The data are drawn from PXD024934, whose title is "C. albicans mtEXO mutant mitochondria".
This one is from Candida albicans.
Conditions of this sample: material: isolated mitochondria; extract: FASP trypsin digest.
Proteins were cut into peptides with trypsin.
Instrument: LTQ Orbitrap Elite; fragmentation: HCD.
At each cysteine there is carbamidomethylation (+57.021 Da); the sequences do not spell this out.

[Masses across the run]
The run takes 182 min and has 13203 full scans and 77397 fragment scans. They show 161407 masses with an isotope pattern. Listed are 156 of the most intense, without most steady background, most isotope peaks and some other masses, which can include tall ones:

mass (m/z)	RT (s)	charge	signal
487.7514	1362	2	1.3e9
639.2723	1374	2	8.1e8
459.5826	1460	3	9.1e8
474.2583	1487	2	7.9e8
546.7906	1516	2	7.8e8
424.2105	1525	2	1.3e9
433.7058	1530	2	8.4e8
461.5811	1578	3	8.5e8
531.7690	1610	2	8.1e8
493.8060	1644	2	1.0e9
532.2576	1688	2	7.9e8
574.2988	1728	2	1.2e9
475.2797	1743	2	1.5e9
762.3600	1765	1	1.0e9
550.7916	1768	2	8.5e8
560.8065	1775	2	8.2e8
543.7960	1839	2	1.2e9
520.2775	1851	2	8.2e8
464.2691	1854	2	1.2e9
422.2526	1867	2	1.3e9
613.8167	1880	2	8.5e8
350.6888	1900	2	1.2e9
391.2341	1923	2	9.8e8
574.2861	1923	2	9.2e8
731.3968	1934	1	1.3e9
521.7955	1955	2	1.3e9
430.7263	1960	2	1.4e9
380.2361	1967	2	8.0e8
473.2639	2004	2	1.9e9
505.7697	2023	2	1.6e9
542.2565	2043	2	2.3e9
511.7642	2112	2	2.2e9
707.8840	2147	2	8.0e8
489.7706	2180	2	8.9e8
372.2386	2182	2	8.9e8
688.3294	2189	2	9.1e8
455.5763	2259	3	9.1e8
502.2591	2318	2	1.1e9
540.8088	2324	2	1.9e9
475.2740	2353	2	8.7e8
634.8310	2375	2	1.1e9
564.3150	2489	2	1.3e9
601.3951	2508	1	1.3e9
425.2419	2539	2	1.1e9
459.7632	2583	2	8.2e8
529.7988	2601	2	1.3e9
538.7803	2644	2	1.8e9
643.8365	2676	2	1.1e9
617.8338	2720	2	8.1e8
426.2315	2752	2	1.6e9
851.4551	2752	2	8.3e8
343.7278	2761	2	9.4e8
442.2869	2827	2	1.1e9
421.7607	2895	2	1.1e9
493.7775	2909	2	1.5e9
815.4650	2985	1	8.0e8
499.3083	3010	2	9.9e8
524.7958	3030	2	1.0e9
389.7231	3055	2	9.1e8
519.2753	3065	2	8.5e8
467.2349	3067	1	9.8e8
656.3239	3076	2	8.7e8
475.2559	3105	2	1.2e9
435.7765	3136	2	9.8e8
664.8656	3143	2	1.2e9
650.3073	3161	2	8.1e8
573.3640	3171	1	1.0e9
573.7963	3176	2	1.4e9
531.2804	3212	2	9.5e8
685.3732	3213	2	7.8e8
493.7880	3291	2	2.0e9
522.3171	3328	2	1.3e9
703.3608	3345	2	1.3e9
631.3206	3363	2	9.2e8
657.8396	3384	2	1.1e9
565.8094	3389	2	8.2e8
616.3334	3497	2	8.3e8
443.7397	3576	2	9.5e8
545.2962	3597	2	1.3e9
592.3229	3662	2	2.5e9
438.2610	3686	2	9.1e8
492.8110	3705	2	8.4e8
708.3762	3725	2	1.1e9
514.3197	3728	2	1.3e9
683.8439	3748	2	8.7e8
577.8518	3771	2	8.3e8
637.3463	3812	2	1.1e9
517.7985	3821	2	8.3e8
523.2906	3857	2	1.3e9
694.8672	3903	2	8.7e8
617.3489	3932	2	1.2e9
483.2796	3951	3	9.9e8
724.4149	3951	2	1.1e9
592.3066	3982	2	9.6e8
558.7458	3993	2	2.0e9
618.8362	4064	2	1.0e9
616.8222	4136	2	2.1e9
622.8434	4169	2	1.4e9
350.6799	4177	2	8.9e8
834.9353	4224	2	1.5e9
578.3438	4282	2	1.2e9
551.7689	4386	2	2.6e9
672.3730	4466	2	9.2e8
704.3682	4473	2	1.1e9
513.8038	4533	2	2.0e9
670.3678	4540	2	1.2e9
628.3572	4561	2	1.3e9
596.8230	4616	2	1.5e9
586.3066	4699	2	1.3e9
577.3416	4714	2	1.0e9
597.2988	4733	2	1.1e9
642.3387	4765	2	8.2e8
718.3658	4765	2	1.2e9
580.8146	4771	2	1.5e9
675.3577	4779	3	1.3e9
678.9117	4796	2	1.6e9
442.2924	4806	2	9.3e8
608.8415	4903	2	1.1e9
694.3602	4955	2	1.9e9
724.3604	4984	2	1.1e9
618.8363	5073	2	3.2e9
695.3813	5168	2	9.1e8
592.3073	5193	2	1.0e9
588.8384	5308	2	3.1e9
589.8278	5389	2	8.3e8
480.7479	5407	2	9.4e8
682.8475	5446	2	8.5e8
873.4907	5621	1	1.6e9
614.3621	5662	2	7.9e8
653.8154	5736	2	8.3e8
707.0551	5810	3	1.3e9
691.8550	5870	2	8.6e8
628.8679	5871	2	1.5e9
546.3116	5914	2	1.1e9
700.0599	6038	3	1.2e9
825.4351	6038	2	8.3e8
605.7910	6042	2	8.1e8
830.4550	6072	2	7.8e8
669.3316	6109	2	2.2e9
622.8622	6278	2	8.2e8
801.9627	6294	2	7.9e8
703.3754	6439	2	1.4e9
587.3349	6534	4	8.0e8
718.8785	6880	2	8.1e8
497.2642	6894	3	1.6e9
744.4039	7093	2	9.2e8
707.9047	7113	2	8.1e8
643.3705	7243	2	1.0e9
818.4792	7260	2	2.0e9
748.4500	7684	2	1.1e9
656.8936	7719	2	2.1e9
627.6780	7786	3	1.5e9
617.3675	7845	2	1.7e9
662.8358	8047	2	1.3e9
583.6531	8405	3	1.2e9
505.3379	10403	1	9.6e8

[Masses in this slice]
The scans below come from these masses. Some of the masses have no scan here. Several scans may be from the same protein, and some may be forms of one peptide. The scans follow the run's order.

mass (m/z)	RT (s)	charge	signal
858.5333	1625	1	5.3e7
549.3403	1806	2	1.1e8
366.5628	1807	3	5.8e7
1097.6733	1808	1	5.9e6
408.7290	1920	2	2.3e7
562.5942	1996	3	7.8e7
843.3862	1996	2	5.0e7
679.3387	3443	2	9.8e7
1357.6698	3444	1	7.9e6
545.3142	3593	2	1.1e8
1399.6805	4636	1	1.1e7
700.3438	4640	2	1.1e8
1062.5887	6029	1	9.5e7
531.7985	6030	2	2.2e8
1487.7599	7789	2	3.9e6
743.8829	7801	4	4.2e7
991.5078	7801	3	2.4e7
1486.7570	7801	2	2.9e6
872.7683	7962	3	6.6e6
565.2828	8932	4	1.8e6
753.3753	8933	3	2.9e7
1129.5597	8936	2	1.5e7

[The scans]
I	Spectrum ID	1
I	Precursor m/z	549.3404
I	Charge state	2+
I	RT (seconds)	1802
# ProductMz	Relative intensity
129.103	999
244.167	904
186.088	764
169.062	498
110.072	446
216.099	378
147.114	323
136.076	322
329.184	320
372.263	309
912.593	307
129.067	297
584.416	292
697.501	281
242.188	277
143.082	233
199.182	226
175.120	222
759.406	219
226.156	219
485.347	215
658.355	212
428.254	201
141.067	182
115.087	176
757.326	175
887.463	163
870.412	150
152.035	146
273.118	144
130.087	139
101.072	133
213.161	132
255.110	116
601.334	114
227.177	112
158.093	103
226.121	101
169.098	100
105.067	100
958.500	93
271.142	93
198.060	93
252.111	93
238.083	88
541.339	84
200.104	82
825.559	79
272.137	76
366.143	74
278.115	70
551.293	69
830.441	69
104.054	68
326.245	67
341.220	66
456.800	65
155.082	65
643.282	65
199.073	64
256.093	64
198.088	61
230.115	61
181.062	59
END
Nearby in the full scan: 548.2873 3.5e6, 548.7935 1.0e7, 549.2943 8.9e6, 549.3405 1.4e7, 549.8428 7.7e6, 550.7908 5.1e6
Likeliest peptide: GQSQLVLKPK
Confidence: secure
Assigned peaks:
immonium Q	101.072
y1-H2O	129.103
y1-NH3	130.087
y1	147.114
a2	158.093
b2-NH3	169.062
b2	186.088
y2-H2O	226.156
y2	244.167
b3-H2O	255.110
b3-NH3	256.093
b3	273.118
int LVL	326.245
int SQL	329.184
int QLV	341.220
y3	372.263
int SQLV	428.254
y8++	456.800
y4	485.347
y5	584.416
y6	697.501
y7	825.559
y8	912.593

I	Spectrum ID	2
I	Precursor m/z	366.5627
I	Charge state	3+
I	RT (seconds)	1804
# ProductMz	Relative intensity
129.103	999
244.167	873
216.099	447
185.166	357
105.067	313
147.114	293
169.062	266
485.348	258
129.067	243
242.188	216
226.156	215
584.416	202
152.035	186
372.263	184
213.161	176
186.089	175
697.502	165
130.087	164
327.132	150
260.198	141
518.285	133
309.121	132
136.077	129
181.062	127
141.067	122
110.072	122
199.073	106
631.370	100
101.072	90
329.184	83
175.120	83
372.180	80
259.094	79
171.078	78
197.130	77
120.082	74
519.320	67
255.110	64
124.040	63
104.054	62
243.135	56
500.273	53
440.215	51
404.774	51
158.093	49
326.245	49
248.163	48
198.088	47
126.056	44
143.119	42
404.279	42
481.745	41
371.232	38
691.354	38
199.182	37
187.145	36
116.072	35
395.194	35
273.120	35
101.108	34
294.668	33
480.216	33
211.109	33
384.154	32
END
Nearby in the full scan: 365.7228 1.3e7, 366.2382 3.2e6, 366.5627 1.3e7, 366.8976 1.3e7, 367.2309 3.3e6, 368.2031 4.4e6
Same neutral mass as scan 1, at another charge and at about the same time. The peaks in common include that scan's b2, b3, y1, y2, y3, y4, y5 and y6.
Likeliest peptide: GQSQLVLKPK
Confidence: secure
Assigned peaks:
immonium Q	101.072
immonium K	101.108
y1-H2O	129.103
y1-NH3	130.087
y1	147.114
a2	158.093
b2-NH3	169.062
b2	186.089
y2-H2O	226.156
y2	244.167
b3-H2O	255.110
b3	273.120
int LVL	326.245
int SQL	329.184
y3	372.263
b4-NH3	384.154
y7-NH3++	404.774
y4	485.348
y5	584.416
y6	697.502

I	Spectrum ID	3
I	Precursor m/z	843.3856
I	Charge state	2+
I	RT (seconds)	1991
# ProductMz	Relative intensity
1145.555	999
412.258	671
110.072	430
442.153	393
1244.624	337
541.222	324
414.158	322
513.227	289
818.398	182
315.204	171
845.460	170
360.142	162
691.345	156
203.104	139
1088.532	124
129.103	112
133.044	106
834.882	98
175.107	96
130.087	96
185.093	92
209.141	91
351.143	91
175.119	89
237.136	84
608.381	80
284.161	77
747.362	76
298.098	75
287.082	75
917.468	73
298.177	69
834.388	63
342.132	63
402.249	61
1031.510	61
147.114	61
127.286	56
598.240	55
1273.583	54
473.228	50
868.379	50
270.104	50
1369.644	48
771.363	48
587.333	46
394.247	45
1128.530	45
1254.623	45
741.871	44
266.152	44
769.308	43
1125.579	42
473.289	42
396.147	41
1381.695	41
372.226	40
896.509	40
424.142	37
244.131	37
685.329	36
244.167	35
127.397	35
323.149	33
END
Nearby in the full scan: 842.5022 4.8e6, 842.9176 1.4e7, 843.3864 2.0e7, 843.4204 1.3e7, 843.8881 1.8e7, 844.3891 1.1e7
Likeliest peptide: GSCHVGGNVACNAGGLR
Confidence: secure
Assigned peaks:
immonium H	110.072
immonium C(cam)	133.044
y1	175.119
int HV-CO	209.141
int HV	237.136
int CH-CO	270.104
b3-H2O	287.082
int CH	298.098
y4	402.249
a4	414.158
b4-H2O	424.142
b4	442.153
y5	473.289
a5	513.227
b5	541.222
y6	587.333
b6	598.240
y14++	691.345
y7	747.362
b8	769.308
y15++	771.363
y8	818.398
prec-H2O++	834.388
prec-NH3++	834.882
b9	868.379
y9	917.468
y10	1031.510
y11	1088.532
y12-NH3	1128.530
y12	1145.555
y13	1244.624
y14	1381.695
Probable second peptide in the scan: TTLDENDCKPVPPAK (2+), giving y1 147.114, b2 203.104, y3 315.204, y4 412.258, y6 608.381, y8 896.509, y10 1125.579, y11 1254.623, b11 1273.583, y12 1369.644

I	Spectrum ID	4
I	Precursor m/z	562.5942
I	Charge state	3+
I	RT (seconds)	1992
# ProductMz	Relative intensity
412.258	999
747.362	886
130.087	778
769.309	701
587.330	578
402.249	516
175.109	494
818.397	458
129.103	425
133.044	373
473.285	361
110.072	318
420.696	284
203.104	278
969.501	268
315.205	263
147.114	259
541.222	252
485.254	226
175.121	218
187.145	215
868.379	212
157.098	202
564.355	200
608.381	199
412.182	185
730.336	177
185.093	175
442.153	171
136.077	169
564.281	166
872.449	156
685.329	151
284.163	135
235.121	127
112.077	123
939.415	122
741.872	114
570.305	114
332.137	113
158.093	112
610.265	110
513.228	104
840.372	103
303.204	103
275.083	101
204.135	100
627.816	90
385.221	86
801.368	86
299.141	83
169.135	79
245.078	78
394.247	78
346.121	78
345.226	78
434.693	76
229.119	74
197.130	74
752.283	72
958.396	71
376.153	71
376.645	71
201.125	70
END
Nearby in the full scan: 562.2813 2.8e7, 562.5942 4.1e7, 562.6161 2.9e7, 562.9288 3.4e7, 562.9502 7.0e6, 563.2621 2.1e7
Same neutral mass as scan 3, at another charge and at about the same time. The peaks in common include scan 3's b8, b9, y1, y4, y5, y6, y7 and y8.
Likeliest peptide: GSCHVGGNVACNAGGLR
Confidence: secure
Assigned peaks:
immonium H	110.072
int VG-CO	129.103
immonium C(cam)	133.044
int VG	157.098
y1-NH3	158.093
y1	175.121
int CN	275.083
y3	345.226
int ACN	346.121
b8-H2O++	376.153
b8-NH3++	376.645
y4-NH3	385.221
y4	402.249
b9++	434.693
b4	442.153
y5	473.285
a5	513.228
b5	541.222
y6-NH3	570.305
y6	587.330
y7-NH3	730.336
y7	747.362
b8-NH3	752.283
b8	769.309
y8-NH3	801.368
y8	818.397
b9	868.379
b10	939.415

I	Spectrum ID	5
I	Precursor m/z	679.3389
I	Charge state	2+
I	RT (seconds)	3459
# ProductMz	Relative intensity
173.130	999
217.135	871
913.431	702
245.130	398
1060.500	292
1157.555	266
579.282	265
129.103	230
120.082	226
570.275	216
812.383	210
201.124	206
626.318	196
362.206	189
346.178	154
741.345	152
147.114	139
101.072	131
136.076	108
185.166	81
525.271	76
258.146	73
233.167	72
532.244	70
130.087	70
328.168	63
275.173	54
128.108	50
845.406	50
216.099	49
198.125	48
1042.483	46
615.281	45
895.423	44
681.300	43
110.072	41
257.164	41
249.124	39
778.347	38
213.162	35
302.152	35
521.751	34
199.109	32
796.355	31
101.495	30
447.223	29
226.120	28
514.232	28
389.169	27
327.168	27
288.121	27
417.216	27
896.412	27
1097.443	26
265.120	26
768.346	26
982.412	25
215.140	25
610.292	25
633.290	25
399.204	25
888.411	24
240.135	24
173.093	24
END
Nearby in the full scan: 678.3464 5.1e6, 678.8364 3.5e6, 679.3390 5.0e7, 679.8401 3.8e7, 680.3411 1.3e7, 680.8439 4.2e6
Likeliest peptide: TVPFTADTYSQK
Confidence: secure
Assigned peaks:
immonium Q	101.072
immonium F	120.082
y1-H2O	129.103
y1-NH3	130.087
immonium Y	136.076
y1	147.114
int TA	173.093
a2	173.130
b2	201.124
int SQ	216.099
int PF-CO	217.135
int PF	245.130
int FT	249.124
y2-H2O	257.164
y2-NH3	258.146
int TY	265.120
y2	275.173
int TAD	288.121
int PFT-H2O	328.168
int PFT	346.178
y3	362.206
int TADT	389.169
int PFTA	417.216
y9-H2O++	521.751
y4	525.271
int PFTAD	532.244
y10-H2O++	570.275
y10++	579.282
y5	626.318
int PFTADT	633.290
y6	741.345
y7	812.383
y8-H2O	895.423
y8-NH3	896.412
y8	913.431
y9-H2O	1042.483
y9	1060.500
y10	1157.555

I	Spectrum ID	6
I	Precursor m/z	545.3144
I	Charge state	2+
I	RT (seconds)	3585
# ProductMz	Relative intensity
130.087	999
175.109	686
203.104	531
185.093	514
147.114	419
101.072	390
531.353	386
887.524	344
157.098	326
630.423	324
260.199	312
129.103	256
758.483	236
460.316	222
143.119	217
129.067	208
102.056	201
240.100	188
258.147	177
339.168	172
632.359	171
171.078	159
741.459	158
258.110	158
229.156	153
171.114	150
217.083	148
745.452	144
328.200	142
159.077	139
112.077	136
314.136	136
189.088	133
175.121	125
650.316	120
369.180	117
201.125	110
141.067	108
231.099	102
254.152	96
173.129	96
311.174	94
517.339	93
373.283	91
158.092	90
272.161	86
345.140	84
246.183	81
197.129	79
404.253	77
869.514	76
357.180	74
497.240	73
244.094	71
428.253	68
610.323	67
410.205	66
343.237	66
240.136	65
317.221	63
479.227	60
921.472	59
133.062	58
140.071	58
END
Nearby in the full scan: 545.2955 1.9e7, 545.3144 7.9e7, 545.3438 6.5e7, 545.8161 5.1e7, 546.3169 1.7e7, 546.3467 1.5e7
Likeliest peptide: TTEQVASILK
Confidence: secure
Assigned peaks:
immonium Q	101.072
immonium E	102.056
y1-H2O	129.103
y1-NH3	130.087
int AS-H2O	141.067
int VA-CO	143.119
y1	147.114
int AS	159.077
int VA	171.114
int SI-CO	173.129
a2	175.109
b2-H2O	185.093
int SI	201.125
b2	203.104
int TE	231.099
int EQ-H2O	240.100
int VAS-H2O	240.136
int ASI-H2O	254.152
int EQ	258.110
int VAS	258.147
y2	260.199
int ASI	272.161
b3-H2O	314.136
int EQV-H2O	339.168
int EQV	357.180
y3	373.283
y4	460.316
y5	531.353
y6	630.423
y7-NH3	741.459
y7	758.483
y8-H2O	869.514
y8	887.524
Probable second peptide in the scan: TDQIDLSAVK (2+), giving b2 217.083, y2 246.183, y3 317.221, b3 345.140, y4 404.253, y5 517.339, y7 745.452

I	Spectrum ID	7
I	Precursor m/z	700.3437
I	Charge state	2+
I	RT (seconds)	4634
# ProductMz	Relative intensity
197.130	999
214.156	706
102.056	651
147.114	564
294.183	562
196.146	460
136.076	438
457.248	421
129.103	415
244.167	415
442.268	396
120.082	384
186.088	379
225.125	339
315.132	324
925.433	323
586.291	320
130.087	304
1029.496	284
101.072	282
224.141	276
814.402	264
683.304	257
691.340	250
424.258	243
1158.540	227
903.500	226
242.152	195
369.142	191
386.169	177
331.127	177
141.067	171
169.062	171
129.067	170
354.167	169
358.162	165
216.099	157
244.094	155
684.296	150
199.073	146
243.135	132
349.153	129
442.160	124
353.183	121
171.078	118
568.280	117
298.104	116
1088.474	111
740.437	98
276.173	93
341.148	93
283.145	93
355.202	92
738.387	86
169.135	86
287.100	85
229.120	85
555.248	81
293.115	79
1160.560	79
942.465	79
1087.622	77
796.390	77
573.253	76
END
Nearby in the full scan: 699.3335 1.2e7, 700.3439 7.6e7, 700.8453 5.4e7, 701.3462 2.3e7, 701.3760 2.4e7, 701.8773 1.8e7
Likeliest peptide: QLESQDIEYFK
Confidence: secure
Assigned peaks:
a1	101.072
immonium E	102.056
immonium F	120.082
y1-H2O	129.103
y1-NH3	130.087
immonium Y	136.076
y1	147.114
a2	214.156
int SQ	216.099
b2-H2O	224.141
b2-NH3	225.125
int DI	229.120
b2	242.152
int LE	243.135
int QD	244.094
y2-H2O	276.173
int EY	293.115
y2	294.183
int SQD	331.127
b3-H2O	353.183
b3-NH3	354.167
int DIE	358.162
y3	457.248
b5-H2O	568.280
b5	586.291
b6-H2O	683.304
prec-H2O++	691.340
b7-H2O	796.390
b7	814.402
b8-H2O	925.433
y7	942.465
y8	1029.496
y9	1158.540

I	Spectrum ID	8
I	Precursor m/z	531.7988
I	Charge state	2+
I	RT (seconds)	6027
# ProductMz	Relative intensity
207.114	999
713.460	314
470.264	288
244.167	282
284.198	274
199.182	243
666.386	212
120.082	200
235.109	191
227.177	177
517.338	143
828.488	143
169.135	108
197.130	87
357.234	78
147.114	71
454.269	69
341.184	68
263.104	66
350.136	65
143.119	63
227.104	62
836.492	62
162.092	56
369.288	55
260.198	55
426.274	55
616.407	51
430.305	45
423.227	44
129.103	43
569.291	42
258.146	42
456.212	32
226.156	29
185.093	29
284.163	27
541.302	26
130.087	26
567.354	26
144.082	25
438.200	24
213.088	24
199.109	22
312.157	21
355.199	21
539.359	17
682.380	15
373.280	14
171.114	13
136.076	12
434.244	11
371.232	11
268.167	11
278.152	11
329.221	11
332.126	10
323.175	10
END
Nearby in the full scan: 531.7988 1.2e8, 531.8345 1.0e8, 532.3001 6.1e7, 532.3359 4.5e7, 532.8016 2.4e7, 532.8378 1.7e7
Likeliest peptide: SFDPVSGILK
Confidence: secure
Assigned peaks:
immonium F	120.082
y1-H2O	129.103
y1-NH3	130.087
int GI-CO	143.119
y1	147.114
int PV-CO	169.135
int GI	171.114
int DP-CO	185.093
int PV	197.130
a2	207.114
int DP	213.088
b2	235.109
int SGI	258.146
y2	260.198
int FD	263.104
int PVS	284.163
int DPV	312.157
b3-H2O	332.126
int PVSG	341.184
b3	350.136
y7++	357.234
int SGIL	371.232
y3	373.280
y4	430.305
int PVSGI	454.269
y5	517.338
int PVSGIL	567.354
y6	616.407
y7	713.460
y8	828.488
Probable second peptide in the scan: LLGIPVPEPK (2+), giving b2 227.177, y2 244.167, b3 284.198, y4 470.264, y6 666.386, y8 836.492

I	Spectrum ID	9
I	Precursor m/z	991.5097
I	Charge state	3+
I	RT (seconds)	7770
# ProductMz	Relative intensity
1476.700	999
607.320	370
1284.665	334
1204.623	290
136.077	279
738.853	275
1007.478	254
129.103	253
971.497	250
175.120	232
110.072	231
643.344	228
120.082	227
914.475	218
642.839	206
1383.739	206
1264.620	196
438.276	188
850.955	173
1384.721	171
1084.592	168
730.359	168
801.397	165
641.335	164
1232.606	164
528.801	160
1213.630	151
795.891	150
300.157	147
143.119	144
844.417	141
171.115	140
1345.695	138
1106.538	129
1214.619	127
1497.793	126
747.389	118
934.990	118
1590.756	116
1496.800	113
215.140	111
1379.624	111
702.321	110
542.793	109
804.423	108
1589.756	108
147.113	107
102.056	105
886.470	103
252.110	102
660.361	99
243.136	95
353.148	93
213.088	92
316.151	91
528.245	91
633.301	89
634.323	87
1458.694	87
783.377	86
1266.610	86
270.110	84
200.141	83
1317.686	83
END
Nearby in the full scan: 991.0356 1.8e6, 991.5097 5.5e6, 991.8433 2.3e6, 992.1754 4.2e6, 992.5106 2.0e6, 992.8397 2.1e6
Likeliest peptide: YGSLHGSVLGLEAVLPDGTVYNSMHSLR
Confidence: secure
Assigned peaks:
immonium E	102.056
immonium H	110.072
immonium Y	136.077
int LG-CO	143.119
int LG	171.115
y1	175.120
int PD	213.088
int LE-CO	215.140
int LE	243.136
int PDG	270.110
int GLE	300.157
b11++	542.793
b12++	607.320
b13++	642.839
y5	643.344
b7	702.321
y6	730.359
y13++	738.853
b8-H2O	783.377
b8	801.397
y7	844.417
b9	914.475
b10	971.497
y8	1007.478
b11	1084.592
y9	1106.538
b12	1213.630
y11	1264.620
b13	1284.665
y12	1379.624
b14	1383.739
y13-H2O	1458.694
y13	1476.700
b15	1496.800
b15 iso1	1497.793
y14	1589.756
y14 iso1	1590.756

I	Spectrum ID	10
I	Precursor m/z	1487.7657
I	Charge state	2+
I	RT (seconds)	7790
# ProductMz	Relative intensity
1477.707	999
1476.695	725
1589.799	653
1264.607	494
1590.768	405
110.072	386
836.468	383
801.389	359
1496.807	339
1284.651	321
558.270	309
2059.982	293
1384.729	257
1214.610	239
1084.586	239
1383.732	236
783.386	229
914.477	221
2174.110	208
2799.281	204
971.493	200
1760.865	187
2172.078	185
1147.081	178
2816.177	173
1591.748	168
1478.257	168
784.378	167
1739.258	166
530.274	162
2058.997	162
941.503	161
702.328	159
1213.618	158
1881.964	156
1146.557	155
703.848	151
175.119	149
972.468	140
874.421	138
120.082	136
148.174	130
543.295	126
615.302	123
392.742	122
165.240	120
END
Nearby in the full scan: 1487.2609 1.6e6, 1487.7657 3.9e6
Likeliest peptide: YGSLHGSVLGLEAVLPDGTVYNSMHSLR at M+2
Confidence: probable
Assigned peaks:
immonium H	110.072
y1	175.119
a5	530.274
b5	558.270
b7	702.328
b8-H2O	783.386
b8	801.389
b9	914.477
b10	971.493
b11	1084.586
b12	1213.618
y11	1264.607
b13	1284.651
b14	1383.732
b14 iso1	1384.729
y13	1476.695
y13 iso1	1477.707
prec-NH3++	1478.257
b15	1496.807
y14	1589.799
y19	2058.997
y20	2172.078

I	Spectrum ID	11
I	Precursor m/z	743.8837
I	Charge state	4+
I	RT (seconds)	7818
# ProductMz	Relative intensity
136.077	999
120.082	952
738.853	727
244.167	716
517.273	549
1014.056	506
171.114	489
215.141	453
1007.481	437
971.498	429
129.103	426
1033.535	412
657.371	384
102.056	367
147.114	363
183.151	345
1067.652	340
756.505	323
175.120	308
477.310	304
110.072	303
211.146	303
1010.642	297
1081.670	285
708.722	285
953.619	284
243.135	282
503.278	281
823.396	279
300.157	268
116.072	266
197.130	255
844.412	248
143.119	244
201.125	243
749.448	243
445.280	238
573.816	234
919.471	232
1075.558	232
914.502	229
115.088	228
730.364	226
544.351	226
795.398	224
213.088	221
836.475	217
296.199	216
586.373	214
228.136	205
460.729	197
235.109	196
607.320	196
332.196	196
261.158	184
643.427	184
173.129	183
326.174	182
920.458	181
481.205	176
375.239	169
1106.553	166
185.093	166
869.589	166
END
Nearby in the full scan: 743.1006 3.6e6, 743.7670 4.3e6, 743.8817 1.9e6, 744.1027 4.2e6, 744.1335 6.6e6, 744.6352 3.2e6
The same neutral mass as scan 9, at another charge. The peaks in common include scan 9's b10, b12++, y1, y6, y7, y8, y9 and y13++.
Likeliest peptide: YGSLHGSVLGLEAVLPDGTVYNSMHSLR
Confidence: probable
Assigned peaks:
immonium E	102.056
immonium H	110.072
immonium Y	136.077
y1	175.120
int GLE	300.157
int LPD	326.174
y3	375.239
b12++	607.320
y6	730.364
y13++	738.853
y14++	795.398
y7	844.412
b10	971.498
y8	1007.481
y9	1106.553
Probable second peptide in the scan: DKVHDLDPLLAGPTAIITIPK (3+), giving y1 147.114, y2 244.167, b7 823.396, b8 920.458, b9 1033.535, y11 1081.670

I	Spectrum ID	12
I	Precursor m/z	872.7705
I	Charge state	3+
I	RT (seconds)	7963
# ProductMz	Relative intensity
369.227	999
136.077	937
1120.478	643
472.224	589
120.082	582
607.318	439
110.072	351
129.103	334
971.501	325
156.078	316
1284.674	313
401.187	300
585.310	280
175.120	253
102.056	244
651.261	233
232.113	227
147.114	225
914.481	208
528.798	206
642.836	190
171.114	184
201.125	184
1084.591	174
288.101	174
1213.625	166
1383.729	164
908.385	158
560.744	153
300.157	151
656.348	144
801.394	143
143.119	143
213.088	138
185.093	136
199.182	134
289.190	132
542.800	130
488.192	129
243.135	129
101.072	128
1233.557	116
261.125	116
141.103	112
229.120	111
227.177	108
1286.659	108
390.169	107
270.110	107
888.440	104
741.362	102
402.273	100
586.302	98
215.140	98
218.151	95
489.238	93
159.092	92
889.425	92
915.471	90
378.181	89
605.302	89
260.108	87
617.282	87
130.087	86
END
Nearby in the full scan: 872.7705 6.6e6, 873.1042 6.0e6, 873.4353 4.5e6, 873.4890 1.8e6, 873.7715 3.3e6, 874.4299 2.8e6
Relative to scan 11, this peptide measures about 356.22 Da lighter. Shared peaks include scan 11's b10 and b12++. Moved by the same mass, divided by the ion's charge: that scan's y7 to 488.192 (y4 here), y8 to 651.261 (y5 here), y13++ to 560.744 (y10++ here), y14++ to 617.282 (y11++ here).
Likeliest peptide: YGSLHGSVLGLEAVLPDGTVYNSMH
Confidence: secure
Assigned peaks:
immonium E	102.056
immonium H	110.072
immonium Y	136.077
y1	156.078
int PDG	270.110
int GLE	300.157
y4	488.192
b11++	542.800
y10++	560.744
b12++	607.318
y11++	617.282
b13++	642.836
y5	651.261
b8	801.394
y8	908.385
b9	914.481
b10	971.501
b11	1084.591
y10	1120.478
b12	1213.625
y11	1233.557
b13	1284.674
b14	1383.729

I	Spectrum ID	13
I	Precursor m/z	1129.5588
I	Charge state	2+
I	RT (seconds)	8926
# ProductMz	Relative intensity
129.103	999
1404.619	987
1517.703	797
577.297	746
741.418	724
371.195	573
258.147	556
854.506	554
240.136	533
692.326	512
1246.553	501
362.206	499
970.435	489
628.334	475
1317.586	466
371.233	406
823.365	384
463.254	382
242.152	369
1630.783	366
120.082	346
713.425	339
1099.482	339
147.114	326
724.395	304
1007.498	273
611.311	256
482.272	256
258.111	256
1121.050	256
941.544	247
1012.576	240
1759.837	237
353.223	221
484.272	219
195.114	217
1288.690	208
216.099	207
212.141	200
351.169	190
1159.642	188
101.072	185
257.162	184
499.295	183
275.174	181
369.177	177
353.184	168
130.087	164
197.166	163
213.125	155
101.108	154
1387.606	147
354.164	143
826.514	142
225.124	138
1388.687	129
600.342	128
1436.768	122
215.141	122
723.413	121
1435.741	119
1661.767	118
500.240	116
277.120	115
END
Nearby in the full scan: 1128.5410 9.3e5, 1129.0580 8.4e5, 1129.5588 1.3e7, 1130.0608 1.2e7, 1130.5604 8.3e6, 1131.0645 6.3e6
Likeliest peptide: KELQEILSAFEFMDNTSQK
Confidence: secure
Assigned peaks:
immonium Q	101.072
a1	101.108
immonium F	120.082
y1-H2O	129.103
y1-NH3	130.087
y1	147.114
int NT	216.099
b2-H2O	240.136
int LQ	242.152
y2-H2O	257.162
int QE	258.111
b2	258.147
y2	275.174
int FE	277.120
int ELQ-H2O	353.184
b3-H2O	353.223
y3	362.206
int ELQ	371.195
b3	371.233
y4	463.254
b4	499.295
int ELQE	500.240
y5	577.297
a5	600.342
b5-NH3	611.311
b5	628.334
y6	692.326
a6	713.425
b6-H2O	723.413
b6-NH3	724.395
b6	741.418
y7	823.365
a7	826.514
b7	854.506
b8	941.544
y8	970.435
b9	1012.576
y9	1099.482
prec-NH3++	1121.050
b10	1159.642
y10	1246.553
b11	1288.690
y11	1317.586
y12-NH3	1387.606
y12	1404.619
b12	1435.741
y13	1517.703
y14	1630.783
y15	1759.837

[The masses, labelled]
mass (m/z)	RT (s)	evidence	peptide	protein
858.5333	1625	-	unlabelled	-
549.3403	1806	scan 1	GQSQLVLKPK	AIP2
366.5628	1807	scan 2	GQSQLVLKPK	AIP2
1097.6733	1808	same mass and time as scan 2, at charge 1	GQSQLVLKPK	AIP2
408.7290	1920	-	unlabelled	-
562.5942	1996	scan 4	GSCHVGGNVACNAGGLR	AIP2
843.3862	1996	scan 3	GSCHVGGNVACNAGGLR	AIP2
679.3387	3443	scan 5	TVPFTADTYSQK	AIP2
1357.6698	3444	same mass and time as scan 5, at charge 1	TVPFTADTYSQK	AIP2
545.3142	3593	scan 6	TTEQVASILK	AIP2
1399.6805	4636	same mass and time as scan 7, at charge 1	QLESQDIEYFK	AIP2
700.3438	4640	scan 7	QLESQDIEYFK	AIP2
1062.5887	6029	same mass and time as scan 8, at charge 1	SFDPVSGILK	AIP2
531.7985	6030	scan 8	SFDPVSGILK	AIP2
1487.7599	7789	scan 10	YGSLHGSVLGLEAVLPDGTVYNSMHSLR at M+2	AIP2
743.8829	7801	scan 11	YGSLHGSVLGLEAVLPDGTVYNSMHSLR	AIP2
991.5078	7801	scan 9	YGSLHGSVLGLEAVLPDGTVYNSMHSLR	AIP2
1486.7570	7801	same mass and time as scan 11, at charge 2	YGSLHGSVLGLEAVLPDGTVYNSMHSLR	AIP2
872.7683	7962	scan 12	YGSLHGSVLGLEAVLPDGTVYNSMH	AIP2
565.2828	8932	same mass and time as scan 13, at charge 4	KELQEILSAFEFMDNTSQK	AIP2
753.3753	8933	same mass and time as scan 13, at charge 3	KELQEILSAFEFMDNTSQK	AIP2
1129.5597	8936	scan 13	KELQEILSAFEFMDNTSQK	AIP2

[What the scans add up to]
- Scans 1, 2, 3, 4, 5, 6, 7, 8, 9, 10, 11, 12 and 13: 9 peptides of D-2-hydroxyglutarate dehydrogenase, mitochondrial (AIP2, A0A1D8PJK5). These scans cover residues 37-48, 57-67, 95-114, 155-164, 193-209, 213-240 and 298-316 of its 527 residues.